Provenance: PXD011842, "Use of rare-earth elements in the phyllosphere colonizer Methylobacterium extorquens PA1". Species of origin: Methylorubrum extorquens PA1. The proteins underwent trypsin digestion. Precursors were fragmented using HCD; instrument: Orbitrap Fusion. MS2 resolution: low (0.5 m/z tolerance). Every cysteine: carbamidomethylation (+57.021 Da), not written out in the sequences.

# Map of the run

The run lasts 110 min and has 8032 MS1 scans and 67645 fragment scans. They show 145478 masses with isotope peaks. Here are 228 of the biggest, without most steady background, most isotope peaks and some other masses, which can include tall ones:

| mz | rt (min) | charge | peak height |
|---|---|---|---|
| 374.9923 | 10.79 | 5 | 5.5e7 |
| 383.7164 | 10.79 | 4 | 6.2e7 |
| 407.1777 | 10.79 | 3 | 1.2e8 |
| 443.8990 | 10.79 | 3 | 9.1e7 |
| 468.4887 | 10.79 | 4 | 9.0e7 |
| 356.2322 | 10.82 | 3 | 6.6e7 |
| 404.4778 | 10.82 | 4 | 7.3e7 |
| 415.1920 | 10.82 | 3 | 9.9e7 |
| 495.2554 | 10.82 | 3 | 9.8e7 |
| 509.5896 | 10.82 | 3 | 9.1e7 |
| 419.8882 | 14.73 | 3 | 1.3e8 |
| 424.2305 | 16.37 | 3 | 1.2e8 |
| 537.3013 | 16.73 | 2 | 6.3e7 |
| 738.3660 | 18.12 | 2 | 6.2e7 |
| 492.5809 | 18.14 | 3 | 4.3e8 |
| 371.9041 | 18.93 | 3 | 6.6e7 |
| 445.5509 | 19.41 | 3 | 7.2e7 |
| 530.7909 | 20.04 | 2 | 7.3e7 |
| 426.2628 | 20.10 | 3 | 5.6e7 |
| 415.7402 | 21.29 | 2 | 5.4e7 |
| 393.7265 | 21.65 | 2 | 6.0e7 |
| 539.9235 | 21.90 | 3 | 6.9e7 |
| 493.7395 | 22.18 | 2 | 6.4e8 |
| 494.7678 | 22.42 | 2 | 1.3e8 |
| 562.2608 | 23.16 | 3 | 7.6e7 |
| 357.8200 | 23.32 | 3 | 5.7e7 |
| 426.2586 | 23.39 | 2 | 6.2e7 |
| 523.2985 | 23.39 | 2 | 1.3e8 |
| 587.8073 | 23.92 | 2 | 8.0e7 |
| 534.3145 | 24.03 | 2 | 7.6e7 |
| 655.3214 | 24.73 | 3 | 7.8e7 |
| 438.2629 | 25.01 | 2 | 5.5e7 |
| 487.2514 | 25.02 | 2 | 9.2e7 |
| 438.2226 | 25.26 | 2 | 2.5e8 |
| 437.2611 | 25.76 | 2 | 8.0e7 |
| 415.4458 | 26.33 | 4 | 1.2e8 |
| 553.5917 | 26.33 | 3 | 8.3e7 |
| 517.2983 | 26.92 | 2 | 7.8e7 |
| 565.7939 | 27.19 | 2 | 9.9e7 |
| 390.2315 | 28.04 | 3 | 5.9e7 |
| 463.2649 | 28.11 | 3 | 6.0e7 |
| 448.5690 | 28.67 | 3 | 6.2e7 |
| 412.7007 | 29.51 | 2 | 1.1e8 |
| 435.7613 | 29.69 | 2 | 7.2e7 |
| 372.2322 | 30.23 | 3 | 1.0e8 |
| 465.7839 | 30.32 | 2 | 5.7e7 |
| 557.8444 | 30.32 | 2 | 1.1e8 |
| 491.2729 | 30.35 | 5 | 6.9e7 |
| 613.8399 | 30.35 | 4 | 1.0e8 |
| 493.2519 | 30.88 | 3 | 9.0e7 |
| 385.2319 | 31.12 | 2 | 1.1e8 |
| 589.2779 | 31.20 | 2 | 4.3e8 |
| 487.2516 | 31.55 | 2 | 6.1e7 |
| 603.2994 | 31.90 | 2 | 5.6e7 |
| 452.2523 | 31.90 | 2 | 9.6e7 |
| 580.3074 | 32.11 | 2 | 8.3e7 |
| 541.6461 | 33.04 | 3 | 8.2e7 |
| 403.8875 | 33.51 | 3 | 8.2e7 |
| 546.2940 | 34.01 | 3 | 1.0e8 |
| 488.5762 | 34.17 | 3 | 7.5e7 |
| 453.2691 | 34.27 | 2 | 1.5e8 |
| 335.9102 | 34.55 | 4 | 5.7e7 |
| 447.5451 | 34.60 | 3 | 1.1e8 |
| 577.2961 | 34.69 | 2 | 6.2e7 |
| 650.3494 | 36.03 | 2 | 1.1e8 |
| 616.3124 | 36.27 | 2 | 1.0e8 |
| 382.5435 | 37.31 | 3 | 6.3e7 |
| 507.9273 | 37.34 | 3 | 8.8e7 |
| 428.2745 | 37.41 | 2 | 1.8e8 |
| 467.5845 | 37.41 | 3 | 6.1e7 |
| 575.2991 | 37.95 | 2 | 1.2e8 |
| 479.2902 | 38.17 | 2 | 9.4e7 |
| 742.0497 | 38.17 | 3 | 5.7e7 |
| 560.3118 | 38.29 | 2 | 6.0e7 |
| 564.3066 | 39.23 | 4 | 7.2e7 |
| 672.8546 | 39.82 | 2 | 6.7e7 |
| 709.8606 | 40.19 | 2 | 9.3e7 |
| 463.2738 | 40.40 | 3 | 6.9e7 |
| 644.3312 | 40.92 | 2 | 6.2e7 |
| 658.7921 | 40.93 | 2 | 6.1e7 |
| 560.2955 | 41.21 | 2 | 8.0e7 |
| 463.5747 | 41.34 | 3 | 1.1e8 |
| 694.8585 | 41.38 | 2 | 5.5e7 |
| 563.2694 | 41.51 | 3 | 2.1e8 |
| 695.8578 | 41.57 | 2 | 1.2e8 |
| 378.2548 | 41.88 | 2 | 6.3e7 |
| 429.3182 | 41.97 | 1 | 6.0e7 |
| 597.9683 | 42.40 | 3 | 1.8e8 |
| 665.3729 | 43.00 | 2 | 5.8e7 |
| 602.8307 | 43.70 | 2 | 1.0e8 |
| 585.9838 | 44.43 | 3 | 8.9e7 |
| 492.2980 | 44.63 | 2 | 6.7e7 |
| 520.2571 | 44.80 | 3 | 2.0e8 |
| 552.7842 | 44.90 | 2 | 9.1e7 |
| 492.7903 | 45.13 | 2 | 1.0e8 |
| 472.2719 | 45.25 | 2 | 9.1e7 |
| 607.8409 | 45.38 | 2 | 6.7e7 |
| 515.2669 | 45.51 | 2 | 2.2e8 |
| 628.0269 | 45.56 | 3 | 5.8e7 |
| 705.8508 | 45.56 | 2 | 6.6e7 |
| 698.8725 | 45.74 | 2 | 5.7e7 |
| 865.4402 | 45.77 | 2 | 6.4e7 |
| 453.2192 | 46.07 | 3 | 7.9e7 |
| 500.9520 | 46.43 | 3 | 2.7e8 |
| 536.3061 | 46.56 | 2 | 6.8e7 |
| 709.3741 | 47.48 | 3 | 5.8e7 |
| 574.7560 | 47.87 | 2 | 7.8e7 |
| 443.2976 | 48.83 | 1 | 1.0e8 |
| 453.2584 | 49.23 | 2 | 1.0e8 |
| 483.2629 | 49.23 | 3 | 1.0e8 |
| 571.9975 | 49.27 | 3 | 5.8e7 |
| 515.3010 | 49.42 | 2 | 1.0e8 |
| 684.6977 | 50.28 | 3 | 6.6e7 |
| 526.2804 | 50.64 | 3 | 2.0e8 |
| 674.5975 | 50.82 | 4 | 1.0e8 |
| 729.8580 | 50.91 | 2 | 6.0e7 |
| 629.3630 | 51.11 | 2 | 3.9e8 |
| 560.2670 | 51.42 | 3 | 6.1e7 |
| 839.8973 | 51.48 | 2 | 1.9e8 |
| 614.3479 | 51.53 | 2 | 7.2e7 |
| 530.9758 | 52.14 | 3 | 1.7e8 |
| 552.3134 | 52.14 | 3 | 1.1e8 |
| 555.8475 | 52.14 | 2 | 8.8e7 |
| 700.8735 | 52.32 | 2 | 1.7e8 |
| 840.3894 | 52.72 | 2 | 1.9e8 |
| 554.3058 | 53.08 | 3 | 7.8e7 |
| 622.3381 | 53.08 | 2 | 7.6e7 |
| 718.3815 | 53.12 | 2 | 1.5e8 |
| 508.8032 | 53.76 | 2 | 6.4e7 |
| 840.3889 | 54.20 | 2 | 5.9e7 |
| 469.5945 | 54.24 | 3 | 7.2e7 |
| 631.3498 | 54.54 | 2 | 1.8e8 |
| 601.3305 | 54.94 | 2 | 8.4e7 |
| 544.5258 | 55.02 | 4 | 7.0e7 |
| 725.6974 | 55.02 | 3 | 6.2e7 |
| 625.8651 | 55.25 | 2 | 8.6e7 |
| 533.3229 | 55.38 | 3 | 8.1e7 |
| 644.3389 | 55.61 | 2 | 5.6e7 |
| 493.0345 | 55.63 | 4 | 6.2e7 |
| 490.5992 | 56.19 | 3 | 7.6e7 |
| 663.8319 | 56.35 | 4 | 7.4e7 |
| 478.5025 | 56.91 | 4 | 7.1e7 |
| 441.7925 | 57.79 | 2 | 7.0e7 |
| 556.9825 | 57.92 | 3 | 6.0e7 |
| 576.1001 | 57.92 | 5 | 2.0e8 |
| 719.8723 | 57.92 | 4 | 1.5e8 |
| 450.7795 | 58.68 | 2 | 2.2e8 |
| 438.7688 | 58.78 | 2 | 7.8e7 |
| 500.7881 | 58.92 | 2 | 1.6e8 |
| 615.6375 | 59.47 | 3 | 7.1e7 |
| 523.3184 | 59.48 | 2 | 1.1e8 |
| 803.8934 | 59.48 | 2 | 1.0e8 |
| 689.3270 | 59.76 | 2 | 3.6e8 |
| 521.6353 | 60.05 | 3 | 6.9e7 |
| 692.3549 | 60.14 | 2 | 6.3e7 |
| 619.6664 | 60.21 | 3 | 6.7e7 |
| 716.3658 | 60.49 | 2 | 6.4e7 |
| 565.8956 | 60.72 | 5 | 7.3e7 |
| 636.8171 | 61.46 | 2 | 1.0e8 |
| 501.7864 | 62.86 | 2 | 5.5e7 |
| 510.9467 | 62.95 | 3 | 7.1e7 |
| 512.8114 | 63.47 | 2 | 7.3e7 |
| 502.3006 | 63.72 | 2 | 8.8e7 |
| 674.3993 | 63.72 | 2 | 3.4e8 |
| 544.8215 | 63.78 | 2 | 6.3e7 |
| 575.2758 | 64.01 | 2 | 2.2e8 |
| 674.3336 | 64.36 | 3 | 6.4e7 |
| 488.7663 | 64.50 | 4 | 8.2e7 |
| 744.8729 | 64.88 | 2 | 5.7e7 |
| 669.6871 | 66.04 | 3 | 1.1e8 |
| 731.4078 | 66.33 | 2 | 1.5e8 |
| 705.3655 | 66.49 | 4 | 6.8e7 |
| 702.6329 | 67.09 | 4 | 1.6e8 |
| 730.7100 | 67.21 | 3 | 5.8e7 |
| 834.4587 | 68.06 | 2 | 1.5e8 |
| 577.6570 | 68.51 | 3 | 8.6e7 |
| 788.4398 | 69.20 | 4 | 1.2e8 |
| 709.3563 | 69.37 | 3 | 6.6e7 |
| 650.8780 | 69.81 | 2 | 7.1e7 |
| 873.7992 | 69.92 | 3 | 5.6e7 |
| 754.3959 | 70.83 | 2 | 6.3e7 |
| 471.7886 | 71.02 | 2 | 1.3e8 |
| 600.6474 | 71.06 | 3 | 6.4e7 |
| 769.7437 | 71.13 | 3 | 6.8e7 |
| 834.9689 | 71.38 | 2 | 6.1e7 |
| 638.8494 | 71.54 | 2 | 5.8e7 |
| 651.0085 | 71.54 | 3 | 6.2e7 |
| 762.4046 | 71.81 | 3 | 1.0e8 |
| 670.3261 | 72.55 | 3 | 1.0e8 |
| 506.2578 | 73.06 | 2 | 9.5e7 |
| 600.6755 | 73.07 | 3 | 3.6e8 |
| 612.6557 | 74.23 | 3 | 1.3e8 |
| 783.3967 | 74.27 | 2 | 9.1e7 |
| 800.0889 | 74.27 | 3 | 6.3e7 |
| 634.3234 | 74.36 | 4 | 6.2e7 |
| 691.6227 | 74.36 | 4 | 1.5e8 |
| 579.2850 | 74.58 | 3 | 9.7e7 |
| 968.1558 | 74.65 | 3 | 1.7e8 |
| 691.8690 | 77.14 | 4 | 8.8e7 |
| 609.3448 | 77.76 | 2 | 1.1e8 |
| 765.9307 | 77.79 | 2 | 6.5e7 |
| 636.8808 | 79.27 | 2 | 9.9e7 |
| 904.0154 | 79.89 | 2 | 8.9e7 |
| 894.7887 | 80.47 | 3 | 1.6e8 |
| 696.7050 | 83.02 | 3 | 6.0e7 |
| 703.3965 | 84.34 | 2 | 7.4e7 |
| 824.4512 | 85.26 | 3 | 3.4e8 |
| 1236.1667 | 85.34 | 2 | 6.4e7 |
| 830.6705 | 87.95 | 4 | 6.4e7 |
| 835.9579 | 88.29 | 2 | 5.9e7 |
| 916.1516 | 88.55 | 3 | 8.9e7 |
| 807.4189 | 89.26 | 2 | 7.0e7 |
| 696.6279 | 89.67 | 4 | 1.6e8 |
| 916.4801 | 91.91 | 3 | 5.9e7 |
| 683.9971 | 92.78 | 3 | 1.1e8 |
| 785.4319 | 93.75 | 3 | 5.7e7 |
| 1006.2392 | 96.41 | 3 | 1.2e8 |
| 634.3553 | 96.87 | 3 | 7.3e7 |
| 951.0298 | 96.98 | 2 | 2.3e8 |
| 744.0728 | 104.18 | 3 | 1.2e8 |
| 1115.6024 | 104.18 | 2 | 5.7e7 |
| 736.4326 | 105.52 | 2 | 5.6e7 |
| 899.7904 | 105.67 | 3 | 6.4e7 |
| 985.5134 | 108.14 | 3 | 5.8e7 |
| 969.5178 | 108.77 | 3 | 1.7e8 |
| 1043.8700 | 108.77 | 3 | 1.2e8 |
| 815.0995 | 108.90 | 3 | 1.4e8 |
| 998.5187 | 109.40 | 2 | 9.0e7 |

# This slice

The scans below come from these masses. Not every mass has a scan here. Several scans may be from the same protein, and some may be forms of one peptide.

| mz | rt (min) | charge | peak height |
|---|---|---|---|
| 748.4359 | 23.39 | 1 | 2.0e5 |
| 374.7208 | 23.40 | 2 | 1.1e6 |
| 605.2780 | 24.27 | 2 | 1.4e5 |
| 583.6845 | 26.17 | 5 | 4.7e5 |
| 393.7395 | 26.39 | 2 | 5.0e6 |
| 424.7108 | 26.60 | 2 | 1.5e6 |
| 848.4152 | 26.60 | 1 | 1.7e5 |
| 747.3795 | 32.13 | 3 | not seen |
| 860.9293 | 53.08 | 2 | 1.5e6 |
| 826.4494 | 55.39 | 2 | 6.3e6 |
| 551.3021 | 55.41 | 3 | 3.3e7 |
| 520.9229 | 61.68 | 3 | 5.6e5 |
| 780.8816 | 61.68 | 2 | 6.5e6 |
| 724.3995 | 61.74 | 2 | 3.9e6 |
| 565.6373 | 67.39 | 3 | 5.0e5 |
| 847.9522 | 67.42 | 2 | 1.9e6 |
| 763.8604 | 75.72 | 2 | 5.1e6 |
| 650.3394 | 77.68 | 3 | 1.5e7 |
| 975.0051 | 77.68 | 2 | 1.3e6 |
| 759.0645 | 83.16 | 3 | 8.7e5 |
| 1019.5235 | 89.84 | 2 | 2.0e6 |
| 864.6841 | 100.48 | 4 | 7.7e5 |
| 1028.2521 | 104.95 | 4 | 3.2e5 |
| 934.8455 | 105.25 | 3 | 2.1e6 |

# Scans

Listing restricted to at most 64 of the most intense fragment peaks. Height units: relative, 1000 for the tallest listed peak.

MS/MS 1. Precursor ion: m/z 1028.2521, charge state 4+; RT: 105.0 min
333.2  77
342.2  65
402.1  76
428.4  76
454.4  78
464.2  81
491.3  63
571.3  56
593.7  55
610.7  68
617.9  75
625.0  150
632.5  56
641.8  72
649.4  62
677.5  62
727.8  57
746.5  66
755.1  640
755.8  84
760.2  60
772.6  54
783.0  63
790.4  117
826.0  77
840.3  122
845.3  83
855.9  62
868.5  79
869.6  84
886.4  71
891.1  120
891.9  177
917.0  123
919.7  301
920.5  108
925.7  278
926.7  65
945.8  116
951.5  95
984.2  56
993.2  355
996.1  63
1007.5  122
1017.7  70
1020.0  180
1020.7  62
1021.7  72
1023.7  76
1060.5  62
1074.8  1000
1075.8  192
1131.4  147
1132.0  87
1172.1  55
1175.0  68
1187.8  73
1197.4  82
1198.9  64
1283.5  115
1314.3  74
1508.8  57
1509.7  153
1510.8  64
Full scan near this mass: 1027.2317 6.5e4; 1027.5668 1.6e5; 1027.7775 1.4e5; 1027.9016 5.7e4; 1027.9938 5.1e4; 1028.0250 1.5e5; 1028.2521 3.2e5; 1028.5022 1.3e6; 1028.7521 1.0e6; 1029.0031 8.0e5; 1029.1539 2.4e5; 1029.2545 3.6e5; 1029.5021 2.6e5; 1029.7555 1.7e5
Fragment matches:
mz,ion
1508.8,y14
755.1,y14++
840.3,y16++
891.1,y17++
919.7,y18++
993.2,y19++
1074.8,y20++
1131.4,y21++
1187.8,y22++
491.3,b6
790.4,b8
1283.5,b13
1509.7,b15
925.7,b18++
886.4,b10-H2O
1510.8,b15 13C
Shortlist: {"FGGGATWLGGTYDPELNLIYFGTGNPGPWNSALRPGDNK": 0.90}

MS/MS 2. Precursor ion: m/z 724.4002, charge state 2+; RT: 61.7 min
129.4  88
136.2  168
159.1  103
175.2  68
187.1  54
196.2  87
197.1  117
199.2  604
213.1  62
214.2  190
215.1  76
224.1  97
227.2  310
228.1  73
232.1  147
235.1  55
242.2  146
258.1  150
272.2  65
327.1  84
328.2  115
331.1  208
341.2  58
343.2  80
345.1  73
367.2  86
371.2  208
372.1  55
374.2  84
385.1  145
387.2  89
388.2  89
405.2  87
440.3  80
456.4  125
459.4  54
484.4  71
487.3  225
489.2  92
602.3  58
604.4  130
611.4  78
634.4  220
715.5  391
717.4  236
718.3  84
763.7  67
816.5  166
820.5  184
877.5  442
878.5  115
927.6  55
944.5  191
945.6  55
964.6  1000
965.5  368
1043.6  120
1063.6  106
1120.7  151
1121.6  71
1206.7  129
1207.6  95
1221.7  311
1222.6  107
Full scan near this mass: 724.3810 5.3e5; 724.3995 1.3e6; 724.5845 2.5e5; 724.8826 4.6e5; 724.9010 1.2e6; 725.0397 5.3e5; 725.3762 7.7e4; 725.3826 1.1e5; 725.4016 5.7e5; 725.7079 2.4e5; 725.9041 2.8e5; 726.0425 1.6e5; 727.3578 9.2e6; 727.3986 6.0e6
Fragment matches:
mz,ion
175.2,y1
232.1,y2
331.1,y3
487.3,y5
634.4,y6
820.5,y8
877.5,y9
964.6,y10
1063.6,y11
1120.7,y12
1221.7,y13
227.2,b2
328.2,b3
385.1,b4
484.4,b5
214.2,y2-H2O
602.3,y13-H2O++
367.2,b4-H2O
199.2,a2
456.4,a5
715.5,prec-H2O++
878.5,y9 13C
965.5,y10 13C
1121.6,y12 13C
1222.6,y13 13C
Shortlist: {"IITGVSGGEFGVVGR": 0.99}

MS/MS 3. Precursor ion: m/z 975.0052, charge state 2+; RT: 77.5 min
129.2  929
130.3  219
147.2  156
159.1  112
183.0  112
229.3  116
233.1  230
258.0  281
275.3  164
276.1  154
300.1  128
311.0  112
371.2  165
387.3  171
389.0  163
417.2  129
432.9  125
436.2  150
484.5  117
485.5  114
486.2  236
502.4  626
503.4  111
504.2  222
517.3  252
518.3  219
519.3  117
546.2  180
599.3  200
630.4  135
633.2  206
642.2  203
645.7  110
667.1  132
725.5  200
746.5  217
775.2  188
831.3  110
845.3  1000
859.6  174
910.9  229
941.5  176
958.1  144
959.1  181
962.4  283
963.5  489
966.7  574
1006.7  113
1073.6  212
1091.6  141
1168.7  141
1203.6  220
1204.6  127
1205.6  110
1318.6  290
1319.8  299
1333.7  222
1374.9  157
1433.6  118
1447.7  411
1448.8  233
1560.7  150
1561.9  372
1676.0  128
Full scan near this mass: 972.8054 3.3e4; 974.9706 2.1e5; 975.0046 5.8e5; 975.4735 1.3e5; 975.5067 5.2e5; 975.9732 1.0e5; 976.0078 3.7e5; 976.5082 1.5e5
Fragment matches:
mz,ion
147.2,y1
275.3,y2
517.3,y4
962.4,y8
1203.6,y10
1318.6,y11
1447.7,y12
1560.7,y13
845.3,y14++
502.4,b4
746.5,b6
859.6,b7
1561.9,b13
129.2,y1-H2O
484.5,b4-H2O
233.1,a2
371.2,b3-H2O or y3-NH3
159.1,imm. W
503.4,b4 13C
1204.6,y10 13C
1319.8,y11 13C
1448.8,y12 13C
Shortlist: {"LFKIEDLQGSWDEIQK": 0.99}

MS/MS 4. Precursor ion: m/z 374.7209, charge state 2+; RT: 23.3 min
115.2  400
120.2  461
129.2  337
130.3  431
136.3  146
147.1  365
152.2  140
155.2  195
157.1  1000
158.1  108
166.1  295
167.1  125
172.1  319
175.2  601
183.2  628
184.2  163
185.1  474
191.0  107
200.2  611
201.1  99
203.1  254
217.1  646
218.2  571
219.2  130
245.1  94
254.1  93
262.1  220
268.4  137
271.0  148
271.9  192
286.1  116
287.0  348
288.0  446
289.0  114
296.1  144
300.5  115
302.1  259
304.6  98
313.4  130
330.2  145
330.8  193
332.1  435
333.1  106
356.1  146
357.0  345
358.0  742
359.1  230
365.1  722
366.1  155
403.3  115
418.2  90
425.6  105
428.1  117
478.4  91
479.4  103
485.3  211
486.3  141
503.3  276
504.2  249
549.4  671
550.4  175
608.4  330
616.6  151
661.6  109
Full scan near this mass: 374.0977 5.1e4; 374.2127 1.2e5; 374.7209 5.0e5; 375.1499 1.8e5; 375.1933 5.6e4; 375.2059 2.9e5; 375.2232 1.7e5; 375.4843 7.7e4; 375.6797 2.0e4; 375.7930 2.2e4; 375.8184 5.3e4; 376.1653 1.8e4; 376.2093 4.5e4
Fragment matches:
mz,ion
147.1,y1
218.2,y2
478.4,y4
549.4,y5
271.0,b3
254.1,b3-NH3
172.1,a2
200.2,b2 or y2-H2O
120.2,imm. F
550.4,y5 13C
Shortlist: {"AQAIFAK": 0.98}

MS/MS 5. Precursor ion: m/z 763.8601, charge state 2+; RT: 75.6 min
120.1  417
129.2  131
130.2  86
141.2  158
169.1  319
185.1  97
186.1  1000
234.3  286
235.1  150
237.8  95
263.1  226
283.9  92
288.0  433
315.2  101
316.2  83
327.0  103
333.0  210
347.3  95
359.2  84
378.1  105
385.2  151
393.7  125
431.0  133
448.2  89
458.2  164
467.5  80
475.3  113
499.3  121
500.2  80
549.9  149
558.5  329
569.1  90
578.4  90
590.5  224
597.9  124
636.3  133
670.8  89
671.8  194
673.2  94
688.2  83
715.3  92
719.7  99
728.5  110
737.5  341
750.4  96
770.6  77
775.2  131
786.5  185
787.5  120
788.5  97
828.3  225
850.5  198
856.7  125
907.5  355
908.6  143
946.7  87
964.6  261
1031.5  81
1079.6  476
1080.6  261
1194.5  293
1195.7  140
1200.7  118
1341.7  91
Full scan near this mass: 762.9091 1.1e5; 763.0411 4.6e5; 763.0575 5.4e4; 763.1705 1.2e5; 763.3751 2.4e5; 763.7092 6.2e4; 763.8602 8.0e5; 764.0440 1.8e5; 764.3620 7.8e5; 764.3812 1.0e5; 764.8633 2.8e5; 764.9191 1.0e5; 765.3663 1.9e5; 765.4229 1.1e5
Fragment matches:
mz,ion
234.3,y2
347.3,y3
475.3,y4
590.5,y5
737.5,y6
850.5,y7
907.5,y8
964.6,y9
1079.6,y10
1194.5,y11
597.9,y11++
1341.7,y12
728.5,y13++
186.1,b2
333.0,b3
448.2,b4
129.2,y1-H2O
458.2,y4-NH3
169.1,b2-NH3
315.2,b3-H2O
120.1,imm. F
908.6,y8 13C
1080.6,y10 13C
1195.7,y11 13C
Shortlist: {"ANFDN(+0.98)GGLFDQLSK": 0.99}

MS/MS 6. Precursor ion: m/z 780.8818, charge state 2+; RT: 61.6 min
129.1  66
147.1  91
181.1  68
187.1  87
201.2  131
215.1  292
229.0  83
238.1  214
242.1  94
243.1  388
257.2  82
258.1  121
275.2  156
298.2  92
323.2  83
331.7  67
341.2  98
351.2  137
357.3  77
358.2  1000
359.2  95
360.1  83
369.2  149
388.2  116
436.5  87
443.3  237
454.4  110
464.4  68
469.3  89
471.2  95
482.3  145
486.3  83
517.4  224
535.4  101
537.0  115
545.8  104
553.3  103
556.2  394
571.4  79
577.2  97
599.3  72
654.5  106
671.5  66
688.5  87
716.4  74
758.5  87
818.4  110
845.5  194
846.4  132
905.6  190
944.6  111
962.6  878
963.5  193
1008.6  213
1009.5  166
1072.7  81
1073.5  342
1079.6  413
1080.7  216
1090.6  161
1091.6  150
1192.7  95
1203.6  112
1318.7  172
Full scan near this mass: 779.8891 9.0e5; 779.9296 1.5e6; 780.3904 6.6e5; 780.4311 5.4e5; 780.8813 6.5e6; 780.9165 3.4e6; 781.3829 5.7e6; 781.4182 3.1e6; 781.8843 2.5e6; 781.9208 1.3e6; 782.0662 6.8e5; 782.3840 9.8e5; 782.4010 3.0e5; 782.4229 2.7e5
Compared with scan 3, this peptide measures about 388.25 Da lighter. Recurring here: scan 3's y1, y2, y4, y8, y10 and y11. Shifted by that mass: that scan's b6 to 358.2 (b3 here), b7 to 471.2 (b4 here).
Fragment matches:
mz,ion
147.1,y1
275.2,y2
388.2,y3
517.4,y4
818.4,y6
905.6,y7
962.6,y8
1090.6,y9
545.8,y9++
1203.6,y10
1318.7,y11
243.1,b2
358.2,b3
471.2,b4
599.3,b5
129.1,y1-H2O
257.2,y2-H2O
944.6,y8-H2O
1073.5,y9-NH3
443.3,a4
571.4,a5
359.2,b3 13C
963.5,y8 13C
Shortlist: {"IEDLQGSWDEIQK": 0.99}

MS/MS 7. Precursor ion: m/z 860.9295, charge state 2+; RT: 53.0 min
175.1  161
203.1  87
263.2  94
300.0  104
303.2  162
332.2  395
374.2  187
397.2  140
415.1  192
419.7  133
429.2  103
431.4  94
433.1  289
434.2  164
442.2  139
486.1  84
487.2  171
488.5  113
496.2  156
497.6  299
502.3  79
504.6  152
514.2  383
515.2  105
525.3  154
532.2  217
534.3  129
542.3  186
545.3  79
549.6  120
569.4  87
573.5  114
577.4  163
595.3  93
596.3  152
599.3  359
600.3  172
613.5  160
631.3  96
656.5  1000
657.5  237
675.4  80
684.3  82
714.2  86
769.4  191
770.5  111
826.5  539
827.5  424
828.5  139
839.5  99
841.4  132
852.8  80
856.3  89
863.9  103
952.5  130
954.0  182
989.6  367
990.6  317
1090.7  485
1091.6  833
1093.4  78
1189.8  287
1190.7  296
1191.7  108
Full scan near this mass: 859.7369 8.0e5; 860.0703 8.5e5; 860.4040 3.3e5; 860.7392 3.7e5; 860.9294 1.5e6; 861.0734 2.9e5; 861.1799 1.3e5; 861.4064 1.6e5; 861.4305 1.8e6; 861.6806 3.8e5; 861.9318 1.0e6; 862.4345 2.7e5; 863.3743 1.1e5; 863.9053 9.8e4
Fragment matches:
mz,ion
303.2,y2
374.2,y3
502.3,y4
599.3,y5
656.5,y6
769.4,y7
826.5,y8
989.6,y9
1090.7,y10
1189.8,y11
595.3,y11++
203.1,b2
433.1,b4
532.2,b5
631.3,b6
952.5,b9
415.1,b4-H2O
514.2,b5-H2O
714.2,b7-H2O
175.1,y1 or a2
852.8,prec-NH3++
515.2,b5-H2O 13C
600.3,y5 13C
657.5,y6 13C
770.5,y7 13C
Shortlist: {"TTDDVVTYGLGPQAQR": 0.99}

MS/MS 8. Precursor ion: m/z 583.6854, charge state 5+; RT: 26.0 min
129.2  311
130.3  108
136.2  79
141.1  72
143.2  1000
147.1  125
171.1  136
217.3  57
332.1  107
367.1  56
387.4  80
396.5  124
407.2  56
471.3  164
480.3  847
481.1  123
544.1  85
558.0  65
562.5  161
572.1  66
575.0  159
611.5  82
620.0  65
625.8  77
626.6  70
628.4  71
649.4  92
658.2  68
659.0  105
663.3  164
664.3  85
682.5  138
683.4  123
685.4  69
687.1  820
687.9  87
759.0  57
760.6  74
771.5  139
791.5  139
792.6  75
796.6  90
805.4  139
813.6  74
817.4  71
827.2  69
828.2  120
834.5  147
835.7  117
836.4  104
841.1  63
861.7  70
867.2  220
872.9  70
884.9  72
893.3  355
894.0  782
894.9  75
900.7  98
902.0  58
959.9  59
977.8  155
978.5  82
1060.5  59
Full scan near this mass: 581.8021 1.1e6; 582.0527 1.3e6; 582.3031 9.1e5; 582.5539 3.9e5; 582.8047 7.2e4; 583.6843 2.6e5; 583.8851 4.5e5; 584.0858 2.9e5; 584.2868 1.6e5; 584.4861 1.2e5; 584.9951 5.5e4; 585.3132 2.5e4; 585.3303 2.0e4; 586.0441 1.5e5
Fragment matches:
mz,ion
147.1,y1
332.1,y3
663.3,y6
791.5,y7
396.5,y7++
480.3,y9++
562.5,y16+++
900.7,y17++
171.1,b2
978.5,b18++
129.2,y1-H2O
143.2,a2
136.2,imm. Y
664.3,y6 13C
792.6,y7 13C
Shortlist: {"GIDENGRPIYDDANRPGDPAKSEDGKK": 0.90}

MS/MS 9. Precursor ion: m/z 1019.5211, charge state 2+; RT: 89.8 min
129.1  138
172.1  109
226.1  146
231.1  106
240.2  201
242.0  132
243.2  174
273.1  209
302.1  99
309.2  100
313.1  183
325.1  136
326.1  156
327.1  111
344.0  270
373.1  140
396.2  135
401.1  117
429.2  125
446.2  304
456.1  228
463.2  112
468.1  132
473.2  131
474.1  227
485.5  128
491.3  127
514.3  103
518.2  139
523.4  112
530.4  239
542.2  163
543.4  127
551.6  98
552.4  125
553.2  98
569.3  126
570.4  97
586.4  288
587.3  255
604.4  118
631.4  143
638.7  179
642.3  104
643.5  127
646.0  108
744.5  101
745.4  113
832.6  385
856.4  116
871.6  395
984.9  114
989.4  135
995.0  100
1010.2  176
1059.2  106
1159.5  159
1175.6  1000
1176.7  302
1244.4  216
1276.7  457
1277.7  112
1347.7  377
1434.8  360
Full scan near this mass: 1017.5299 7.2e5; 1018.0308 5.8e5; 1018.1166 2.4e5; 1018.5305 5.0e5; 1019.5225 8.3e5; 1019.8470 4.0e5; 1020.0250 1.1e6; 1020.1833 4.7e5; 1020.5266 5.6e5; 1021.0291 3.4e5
Fragment matches:
mz,ion
518.2,y4
631.4,y5
745.4,y6
832.6,y7
1175.6,y10
1276.7,y11
1347.7,y12
1434.8,y13
273.1,b3
491.3,b5
604.4,b6
129.1,y1-H2O
326.1,b4-H2O
473.2,b5-H2O
586.4,b6-H2O
744.5,b8-H2O
463.2,a5
1176.7,y10 13C
1277.7,y11 13C
Shortlist: {"TNGAFLSATPFVSNINWAK": 0.99}

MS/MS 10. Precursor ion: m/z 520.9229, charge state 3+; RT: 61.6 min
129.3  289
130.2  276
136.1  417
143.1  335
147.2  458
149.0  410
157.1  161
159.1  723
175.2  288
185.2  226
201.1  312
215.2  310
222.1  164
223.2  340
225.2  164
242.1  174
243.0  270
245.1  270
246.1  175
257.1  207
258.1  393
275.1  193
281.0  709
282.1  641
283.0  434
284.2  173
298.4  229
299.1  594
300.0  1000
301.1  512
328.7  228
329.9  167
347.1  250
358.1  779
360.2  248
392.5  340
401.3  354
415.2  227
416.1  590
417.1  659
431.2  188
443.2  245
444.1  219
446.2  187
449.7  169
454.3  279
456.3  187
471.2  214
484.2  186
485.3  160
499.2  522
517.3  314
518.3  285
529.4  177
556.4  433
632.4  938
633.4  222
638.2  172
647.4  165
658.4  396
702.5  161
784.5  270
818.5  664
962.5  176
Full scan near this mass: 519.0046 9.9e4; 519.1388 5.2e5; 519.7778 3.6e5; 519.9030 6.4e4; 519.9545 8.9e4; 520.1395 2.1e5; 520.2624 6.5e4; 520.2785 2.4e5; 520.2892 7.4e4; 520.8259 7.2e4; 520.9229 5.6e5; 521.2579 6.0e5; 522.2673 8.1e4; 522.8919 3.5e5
The same neutral mass as scan 6, in a different charge state and at about the same time. The peaks in common include that scan's b3, b4, y1, y2, y4, y6 and y8.
Fragment matches:
mz,ion
147.2,y1
275.1,y2
517.3,y4
632.4,y5
818.5,y6
962.5,y8
358.1,b3
471.2,b4
328.7,b6++
225.2,b2-H2O
456.3,b8-H2O++
215.2,a2
159.1,imm. W
633.4,y5 13C
Shortlist: {"IEDLQGSWDEIQK": 0.99}

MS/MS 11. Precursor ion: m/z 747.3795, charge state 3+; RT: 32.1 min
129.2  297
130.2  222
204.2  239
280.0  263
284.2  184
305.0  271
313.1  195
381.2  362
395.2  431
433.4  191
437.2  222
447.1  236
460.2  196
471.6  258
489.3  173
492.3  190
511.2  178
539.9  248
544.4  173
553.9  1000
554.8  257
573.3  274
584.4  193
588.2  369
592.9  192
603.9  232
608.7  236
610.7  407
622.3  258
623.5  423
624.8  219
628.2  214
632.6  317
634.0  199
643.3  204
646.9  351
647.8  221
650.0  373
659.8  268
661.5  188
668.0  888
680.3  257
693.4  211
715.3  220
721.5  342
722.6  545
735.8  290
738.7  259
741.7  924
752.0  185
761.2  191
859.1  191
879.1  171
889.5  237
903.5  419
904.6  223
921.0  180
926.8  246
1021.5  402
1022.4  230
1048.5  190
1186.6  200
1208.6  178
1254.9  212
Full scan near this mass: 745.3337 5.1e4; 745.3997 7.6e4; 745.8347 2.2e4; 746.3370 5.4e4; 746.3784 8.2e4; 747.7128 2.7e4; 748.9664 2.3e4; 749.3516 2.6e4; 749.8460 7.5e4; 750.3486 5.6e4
Fragment matches:
mz,ion
204.2,y2
305.0,y3
721.5,y7
1021.5,y10
511.2,y10++
632.6,y12++
395.2,b7++
489.3,b9++
553.9,b10++
610.7,b11++
668.0,b12++
539.9,b15+++
889.5,y9-NH3
623.5,y12-H2O++
879.1,y17-H2O++
129.2,a1 or y1-H2O
741.7,prec-H2O+++
1022.4,y10 13C
Shortlist: {"RPVIEGHMGELN(+0.98)GKPSTMTGK": 0.35}

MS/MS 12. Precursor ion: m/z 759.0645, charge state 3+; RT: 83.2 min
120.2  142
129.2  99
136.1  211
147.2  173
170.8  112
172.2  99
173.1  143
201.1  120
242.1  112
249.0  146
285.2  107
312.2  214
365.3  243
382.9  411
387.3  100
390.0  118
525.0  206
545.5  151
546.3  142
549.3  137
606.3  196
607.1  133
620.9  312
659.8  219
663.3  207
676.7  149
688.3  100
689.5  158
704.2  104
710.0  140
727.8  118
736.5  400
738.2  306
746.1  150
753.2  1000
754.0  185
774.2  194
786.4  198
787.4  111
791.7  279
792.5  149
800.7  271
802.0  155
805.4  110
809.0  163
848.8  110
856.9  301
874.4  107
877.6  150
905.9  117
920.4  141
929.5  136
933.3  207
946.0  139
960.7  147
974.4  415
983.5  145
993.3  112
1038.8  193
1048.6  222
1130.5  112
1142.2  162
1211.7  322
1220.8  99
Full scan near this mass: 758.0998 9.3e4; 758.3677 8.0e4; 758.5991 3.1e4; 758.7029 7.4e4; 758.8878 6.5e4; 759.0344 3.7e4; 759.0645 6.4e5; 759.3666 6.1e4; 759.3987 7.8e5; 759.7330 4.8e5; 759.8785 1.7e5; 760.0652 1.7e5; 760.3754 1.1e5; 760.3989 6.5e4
Fragment matches:
mz,ion
147.2,y1
365.3,y3
549.3,y5
1048.6,y10
525.0,y10++
1211.7,y11
663.3,y12++
736.5,y13++
800.7,y14++
856.9,y15++
974.4,y17++
1038.8,y18++
129.2,y1-H2O
312.2,b3-NH3
786.4,b7-H2O
172.2,a2
753.2,prec-H2O+++
120.2,imm. F
136.1,imm. Y
Shortlist: {"QAEAYLQFLYGDKAQAIFAK": 0.99}

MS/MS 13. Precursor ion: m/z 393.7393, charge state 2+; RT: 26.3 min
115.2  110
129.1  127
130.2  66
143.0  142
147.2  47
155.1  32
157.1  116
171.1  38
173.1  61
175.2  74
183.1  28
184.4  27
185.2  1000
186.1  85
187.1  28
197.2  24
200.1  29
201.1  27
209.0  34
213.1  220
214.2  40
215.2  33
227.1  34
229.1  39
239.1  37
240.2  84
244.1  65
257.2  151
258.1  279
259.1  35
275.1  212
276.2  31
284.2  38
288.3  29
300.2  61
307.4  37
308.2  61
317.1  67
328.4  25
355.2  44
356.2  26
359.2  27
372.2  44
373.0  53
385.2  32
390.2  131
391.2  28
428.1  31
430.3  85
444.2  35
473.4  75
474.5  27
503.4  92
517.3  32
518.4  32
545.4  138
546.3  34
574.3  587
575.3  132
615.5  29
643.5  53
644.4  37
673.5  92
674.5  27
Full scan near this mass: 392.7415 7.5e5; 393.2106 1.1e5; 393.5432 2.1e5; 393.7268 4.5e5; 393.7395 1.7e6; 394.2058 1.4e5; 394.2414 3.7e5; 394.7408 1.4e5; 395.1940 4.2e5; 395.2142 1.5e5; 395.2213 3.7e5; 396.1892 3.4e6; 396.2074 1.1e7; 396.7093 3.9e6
Fragment matches:
mz,ion
147.2,y1
275.1,y2
390.2,y3
503.4,y4
574.3,y5
673.5,y6
213.1,b2
284.2,b3
129.1,y1-H2O
257.2,y2-H2O
258.1,y2-NH3
372.2,y3-H2O
185.2,a2
391.2,y3 13C
575.3,y5 13C
674.5,y6 13C
Shortlist: {"LVALDQK": 0.98}

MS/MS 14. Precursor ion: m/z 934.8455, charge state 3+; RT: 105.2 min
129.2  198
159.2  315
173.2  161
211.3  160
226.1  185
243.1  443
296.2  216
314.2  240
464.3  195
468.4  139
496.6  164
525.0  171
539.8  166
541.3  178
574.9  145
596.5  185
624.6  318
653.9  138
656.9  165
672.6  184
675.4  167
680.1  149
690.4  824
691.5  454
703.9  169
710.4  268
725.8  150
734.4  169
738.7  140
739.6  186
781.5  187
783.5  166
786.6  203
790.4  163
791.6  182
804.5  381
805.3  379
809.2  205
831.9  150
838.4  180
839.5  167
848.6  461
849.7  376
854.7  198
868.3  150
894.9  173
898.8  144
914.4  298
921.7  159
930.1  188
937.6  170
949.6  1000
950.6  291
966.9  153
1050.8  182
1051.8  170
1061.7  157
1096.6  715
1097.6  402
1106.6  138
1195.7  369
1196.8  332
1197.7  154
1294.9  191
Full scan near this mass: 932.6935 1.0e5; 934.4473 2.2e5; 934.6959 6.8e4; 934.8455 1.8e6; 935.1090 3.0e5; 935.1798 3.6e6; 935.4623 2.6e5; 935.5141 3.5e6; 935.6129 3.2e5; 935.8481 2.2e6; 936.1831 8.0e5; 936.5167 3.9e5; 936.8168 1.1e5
Fragment matches:
mz,ion
464.3,y4
690.4,y6
791.6,y7
848.6,y8
949.6,y9
1096.6,y10
1195.7,y11
243.1,b2
314.2,b3
710.4,b6
781.5,b7
838.4,b8
937.6,b9
1050.8,b10
804.5,b16++
129.2,y1-H2O
226.1,b2-NH3
296.2,b3-H2O
159.2,imm. W
691.5,y6 13C
950.6,y9 13C
1097.6,y10 13C
Shortlist: {"NKAPLWAGVLTTAGNLVFTGTPEGFLK": 0.99}

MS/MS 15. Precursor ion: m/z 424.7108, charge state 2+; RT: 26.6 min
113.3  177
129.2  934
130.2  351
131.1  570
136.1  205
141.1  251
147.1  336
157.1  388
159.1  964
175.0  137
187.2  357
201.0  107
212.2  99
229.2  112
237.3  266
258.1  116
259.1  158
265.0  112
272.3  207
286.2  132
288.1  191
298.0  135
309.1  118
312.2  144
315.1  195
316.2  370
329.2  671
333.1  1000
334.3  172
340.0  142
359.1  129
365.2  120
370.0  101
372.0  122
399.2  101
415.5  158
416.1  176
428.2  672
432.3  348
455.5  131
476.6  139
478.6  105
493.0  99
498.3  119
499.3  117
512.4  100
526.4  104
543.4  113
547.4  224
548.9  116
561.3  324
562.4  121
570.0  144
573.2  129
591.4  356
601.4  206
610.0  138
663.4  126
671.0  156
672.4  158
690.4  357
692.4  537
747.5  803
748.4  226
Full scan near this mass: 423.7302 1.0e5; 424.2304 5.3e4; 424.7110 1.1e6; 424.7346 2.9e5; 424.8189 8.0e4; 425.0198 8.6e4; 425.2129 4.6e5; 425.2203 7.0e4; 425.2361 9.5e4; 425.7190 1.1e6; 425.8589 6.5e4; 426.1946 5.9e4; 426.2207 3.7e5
Fragment matches:
mz,ion
147.1,y1
333.1,y2
432.3,y3
561.3,y4
690.4,y5
747.5,y6
288.1,b3
141.1,b2-H2O
399.2,b4-H2O
498.3,b5-H2O
131.1,a2
562.4,y4 13C
748.4,y6 13C
Shortlist: {"TGEEVWK": 0.99}

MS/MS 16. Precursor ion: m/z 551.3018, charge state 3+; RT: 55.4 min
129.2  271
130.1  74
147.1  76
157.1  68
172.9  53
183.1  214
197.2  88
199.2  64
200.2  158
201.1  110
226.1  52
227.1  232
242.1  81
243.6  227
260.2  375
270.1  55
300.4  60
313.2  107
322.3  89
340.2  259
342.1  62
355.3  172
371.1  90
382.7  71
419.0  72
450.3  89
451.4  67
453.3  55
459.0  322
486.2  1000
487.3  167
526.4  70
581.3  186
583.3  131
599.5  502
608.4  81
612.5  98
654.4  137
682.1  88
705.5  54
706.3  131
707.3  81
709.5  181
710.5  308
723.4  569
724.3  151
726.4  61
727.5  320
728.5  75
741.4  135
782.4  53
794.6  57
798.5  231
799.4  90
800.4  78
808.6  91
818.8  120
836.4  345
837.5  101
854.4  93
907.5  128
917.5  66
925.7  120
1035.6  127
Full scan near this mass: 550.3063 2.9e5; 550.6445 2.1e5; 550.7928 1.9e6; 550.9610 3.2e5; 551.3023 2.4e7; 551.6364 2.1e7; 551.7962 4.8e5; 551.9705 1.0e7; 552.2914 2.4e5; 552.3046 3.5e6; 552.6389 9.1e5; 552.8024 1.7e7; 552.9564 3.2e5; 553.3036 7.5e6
Fragment matches:
mz,ion
147.1,y1
260.2,y2
486.2,y4
599.5,y5
300.4,y5++
727.5,y6
798.5,y7
726.4,y13++
741.4,b7
371.1,b7++
854.4,b8
129.2,y1-H2O
581.3,y5-H2O
709.5,y6-H2O
710.5,y6-NH3
682.1,y12-H2O++
183.1,b2-H2O
608.4,b6-H2O
723.4,b7-H2O
836.4,b8-H2O
907.5,b9-H2O
1035.6,b10-H2O
487.3,y4 13C
724.3,b7-H2O 13C
728.5,y6 13C
799.4,y7 13C
837.5,b8-H2O 13C
Shortlist: {"EAAKPEDLAQLPEIK": 0.99}

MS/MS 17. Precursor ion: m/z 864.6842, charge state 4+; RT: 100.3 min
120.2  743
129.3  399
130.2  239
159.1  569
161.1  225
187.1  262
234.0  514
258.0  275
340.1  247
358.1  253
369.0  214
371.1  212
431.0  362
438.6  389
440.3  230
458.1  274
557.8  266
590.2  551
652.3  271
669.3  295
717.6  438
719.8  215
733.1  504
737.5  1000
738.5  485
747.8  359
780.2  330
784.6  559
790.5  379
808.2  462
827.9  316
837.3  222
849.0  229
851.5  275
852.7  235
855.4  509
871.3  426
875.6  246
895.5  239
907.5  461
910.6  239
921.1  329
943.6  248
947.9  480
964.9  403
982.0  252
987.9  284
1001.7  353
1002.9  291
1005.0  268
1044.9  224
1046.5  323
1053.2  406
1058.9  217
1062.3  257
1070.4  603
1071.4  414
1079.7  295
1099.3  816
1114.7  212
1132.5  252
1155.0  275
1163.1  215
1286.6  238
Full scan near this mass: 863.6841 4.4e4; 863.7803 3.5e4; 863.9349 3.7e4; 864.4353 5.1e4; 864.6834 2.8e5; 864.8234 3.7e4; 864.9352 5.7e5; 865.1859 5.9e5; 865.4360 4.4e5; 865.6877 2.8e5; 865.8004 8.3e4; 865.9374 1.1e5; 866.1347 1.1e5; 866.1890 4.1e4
Compared with scan 5, the neutral mass is about 1929.00 Da heavier. Recurring here: scan 5's y2, y5, y6 and y8.
Fragment matches:
mz,ion
234.0,y2
590.2,y5
737.5,y6
907.5,y8
947.9,y17++
1070.4,y19++
1163.1,y20++
1001.7,b17++
1058.9,b18++
1132.5,b19++
371.1,b3-H2O
120.2,imm. F
159.1,imm. W
738.5,y6 13C
Shortlist: {"LFKIEDLQGSWDEIQKANFDNGGLFDQLSK": 0.90}

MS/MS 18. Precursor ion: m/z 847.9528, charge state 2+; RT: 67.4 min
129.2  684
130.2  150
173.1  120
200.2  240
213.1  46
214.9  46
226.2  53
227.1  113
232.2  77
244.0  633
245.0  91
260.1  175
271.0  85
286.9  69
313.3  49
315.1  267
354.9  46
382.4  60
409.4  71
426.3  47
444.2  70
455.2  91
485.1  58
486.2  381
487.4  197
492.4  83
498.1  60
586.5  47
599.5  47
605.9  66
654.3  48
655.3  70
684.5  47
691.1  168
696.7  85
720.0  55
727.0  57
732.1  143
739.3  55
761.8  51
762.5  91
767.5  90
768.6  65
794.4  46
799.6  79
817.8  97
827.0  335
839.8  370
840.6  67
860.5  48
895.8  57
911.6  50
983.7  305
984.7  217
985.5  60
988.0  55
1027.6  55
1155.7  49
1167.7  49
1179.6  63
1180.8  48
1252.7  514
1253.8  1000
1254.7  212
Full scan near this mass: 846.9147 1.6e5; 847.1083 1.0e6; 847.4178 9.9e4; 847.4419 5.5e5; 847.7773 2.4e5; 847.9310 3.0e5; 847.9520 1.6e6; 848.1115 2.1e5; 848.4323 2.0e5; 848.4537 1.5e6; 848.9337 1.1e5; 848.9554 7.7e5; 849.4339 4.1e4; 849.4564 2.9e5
Relative to scan 16, this peptide measures about 43.01 Da heavier. The peaks in common include that scan's y2, y4 and y5.
Fragment matches:
mz,ion
260.1,y2
486.2,y4
599.5,y5
911.6,y8
1155.7,y10
1252.7,y11
691.1,y12++
761.8,y14++
173.1,b1
244.0,b2
315.1,b3
129.2,y1-H2O
226.2,b2-H2O
426.3,b4-NH3
839.8,prec-NH3++
Shortlist: {"(+43.01)-EAAKPEDLAQLPEIK": 0.85}

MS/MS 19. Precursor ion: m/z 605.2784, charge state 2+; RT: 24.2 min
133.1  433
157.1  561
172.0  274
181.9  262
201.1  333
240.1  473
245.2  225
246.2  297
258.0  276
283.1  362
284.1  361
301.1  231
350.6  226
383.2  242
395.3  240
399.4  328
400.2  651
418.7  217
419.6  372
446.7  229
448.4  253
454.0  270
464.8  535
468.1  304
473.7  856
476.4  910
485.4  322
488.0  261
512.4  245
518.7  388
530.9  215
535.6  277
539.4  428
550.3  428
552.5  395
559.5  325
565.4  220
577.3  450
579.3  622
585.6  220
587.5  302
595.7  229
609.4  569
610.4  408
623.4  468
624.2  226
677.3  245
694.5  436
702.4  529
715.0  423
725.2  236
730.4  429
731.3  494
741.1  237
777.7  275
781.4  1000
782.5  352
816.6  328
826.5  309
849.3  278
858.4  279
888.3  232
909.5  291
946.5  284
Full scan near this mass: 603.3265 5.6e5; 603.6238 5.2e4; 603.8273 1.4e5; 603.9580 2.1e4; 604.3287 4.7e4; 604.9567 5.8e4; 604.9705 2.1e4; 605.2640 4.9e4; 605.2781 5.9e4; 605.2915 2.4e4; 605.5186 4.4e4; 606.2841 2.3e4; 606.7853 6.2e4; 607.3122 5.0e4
Fragment matches:
mz,ion
246.2,y2
476.4,y4
623.4,y5
694.5,y6
781.4,y7
909.5,y8
172.0,b2
301.1,b3
587.5,b6
946.5,b9-H2O
624.2,y5 13C
782.5,y7 13C
Shortlist: {"GNEQSAFTEAR": 0.99}

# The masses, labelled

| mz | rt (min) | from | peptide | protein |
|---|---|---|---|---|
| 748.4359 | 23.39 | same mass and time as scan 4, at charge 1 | AQAIFAK | Sulfate ABC transporter substrate-binding protein (A0AAX3WGA7) |
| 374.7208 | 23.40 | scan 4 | AQAIFAK | Sulfate ABC transporter substrate-binding protein (A0AAX3WGA7) |
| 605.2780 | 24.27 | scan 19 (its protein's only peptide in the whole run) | GNEQSAFTEAR | Putative metal-dependent phosphohydrolase (HD domain) (A0A2N9AME0) (rests on one peptide) |
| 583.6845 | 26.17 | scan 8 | GIDENGRPIYDDANRPGDPAKSEDGKK | Dehydrogenase (A0A1S1P2Q2) |
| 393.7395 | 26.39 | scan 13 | LVALDQK | Dehydrogenase (A0A1S1P2Q2) |
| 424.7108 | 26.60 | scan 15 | TGEEVWK | Dehydrogenase (A0A1S1P2Q2) |
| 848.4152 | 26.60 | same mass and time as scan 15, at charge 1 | TGEEVWK | Dehydrogenase (A0A1S1P2Q2) |
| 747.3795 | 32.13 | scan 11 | RPVIEGHMGELN(+0.98)GKPSTMTGK (only a guess) | Dehydrogenase (A0A1S1P2Q2), if the peptide is right |
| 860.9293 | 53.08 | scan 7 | TTDDVVTYGLGPQAQR | Dehydrogenase (A0A1S1P2Q2) |
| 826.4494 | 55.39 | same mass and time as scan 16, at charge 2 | EAAKPEDLAQLPEIK | Sulfate ABC transporter substrate-binding protein (A0AAX3WGA7) |
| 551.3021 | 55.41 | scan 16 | EAAKPEDLAQLPEIK | Sulfate ABC transporter substrate-binding protein (A0AAX3WGA7) |
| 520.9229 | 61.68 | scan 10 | IEDLQGSWDEIQK | Sulfate ABC transporter substrate-binding protein (A0AAX3WGA7) |
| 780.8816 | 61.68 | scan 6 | IEDLQGSWDEIQK | Sulfate ABC transporter substrate-binding protein (A0AAX3WGA7) |
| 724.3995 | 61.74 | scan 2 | IITGVSGGEFGVVGR | Dehydrogenase (A0A1S1P2Q2) |
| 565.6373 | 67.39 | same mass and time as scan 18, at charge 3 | (+43.01)-EAAKPEDLAQLPEIK | Sulfate ABC transporter substrate-binding protein (A0AAX3WGA7) |
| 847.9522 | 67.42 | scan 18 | (+43.01)-EAAKPEDLAQLPEIK | Sulfate ABC transporter substrate-binding protein (A0AAX3WGA7) |
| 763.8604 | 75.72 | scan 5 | ANFDN(+0.98)GGLFDQLSK | Sulfate ABC transporter substrate-binding protein (A0AAX3WGA7) |
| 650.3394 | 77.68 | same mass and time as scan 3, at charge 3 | LFKIEDLQGSWDEIQK | Sulfate ABC transporter substrate-binding protein (A0AAX3WGA7) |
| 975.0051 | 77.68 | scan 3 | LFKIEDLQGSWDEIQK | Sulfate ABC transporter substrate-binding protein (A0AAX3WGA7) |
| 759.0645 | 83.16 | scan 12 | QAEAYLQFLYGDKAQAIFAK | Sulfate ABC transporter substrate-binding protein (A0AAX3WGA7) |
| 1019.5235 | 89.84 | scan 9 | TNGAFLSATPFVSNINWAK | Dehydrogenase (A0A1S1P2Q2) |
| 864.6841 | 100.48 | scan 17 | LFKIEDLQGSWDEIQKANFDNGGLFDQLSK | Sulfate ABC transporter substrate-binding protein (A0AAX3WGA7) |
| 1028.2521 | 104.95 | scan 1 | FGGGATWLGGTYDPELNLIYFGTGNPGPWNSALRPGDNK | Dehydrogenase (A0A1S1P2Q2) |
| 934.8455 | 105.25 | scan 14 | NKAPLWAGVLTTAGNLVFTGTPEGFLK | Dehydrogenase (A0A1S1P2Q2) |

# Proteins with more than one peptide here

- Scans 1, 2, 7, 8, 9, 13, 14 and 15: 8 peptides of Dehydrogenase (BK022_18175, A0A1S1P2Q2, Methylorubrum extorquens). These scans cover residues 39-54, 154-160, 190-204, 251-289, 354-399, 485-511 and 517-523 of its 587 residues. Scan 11 may belong here too.
- Scans 3, 4, 5, 6, 10, 12, 16, 17 and 18: 7 peptides of Sulfate ABC transporter substrate-binding protein (KEC54_03190, A0AAX3WGA7, Methylorubrum extorquens). These scans cover residues 280-299 and 308-352 of its 355 residues.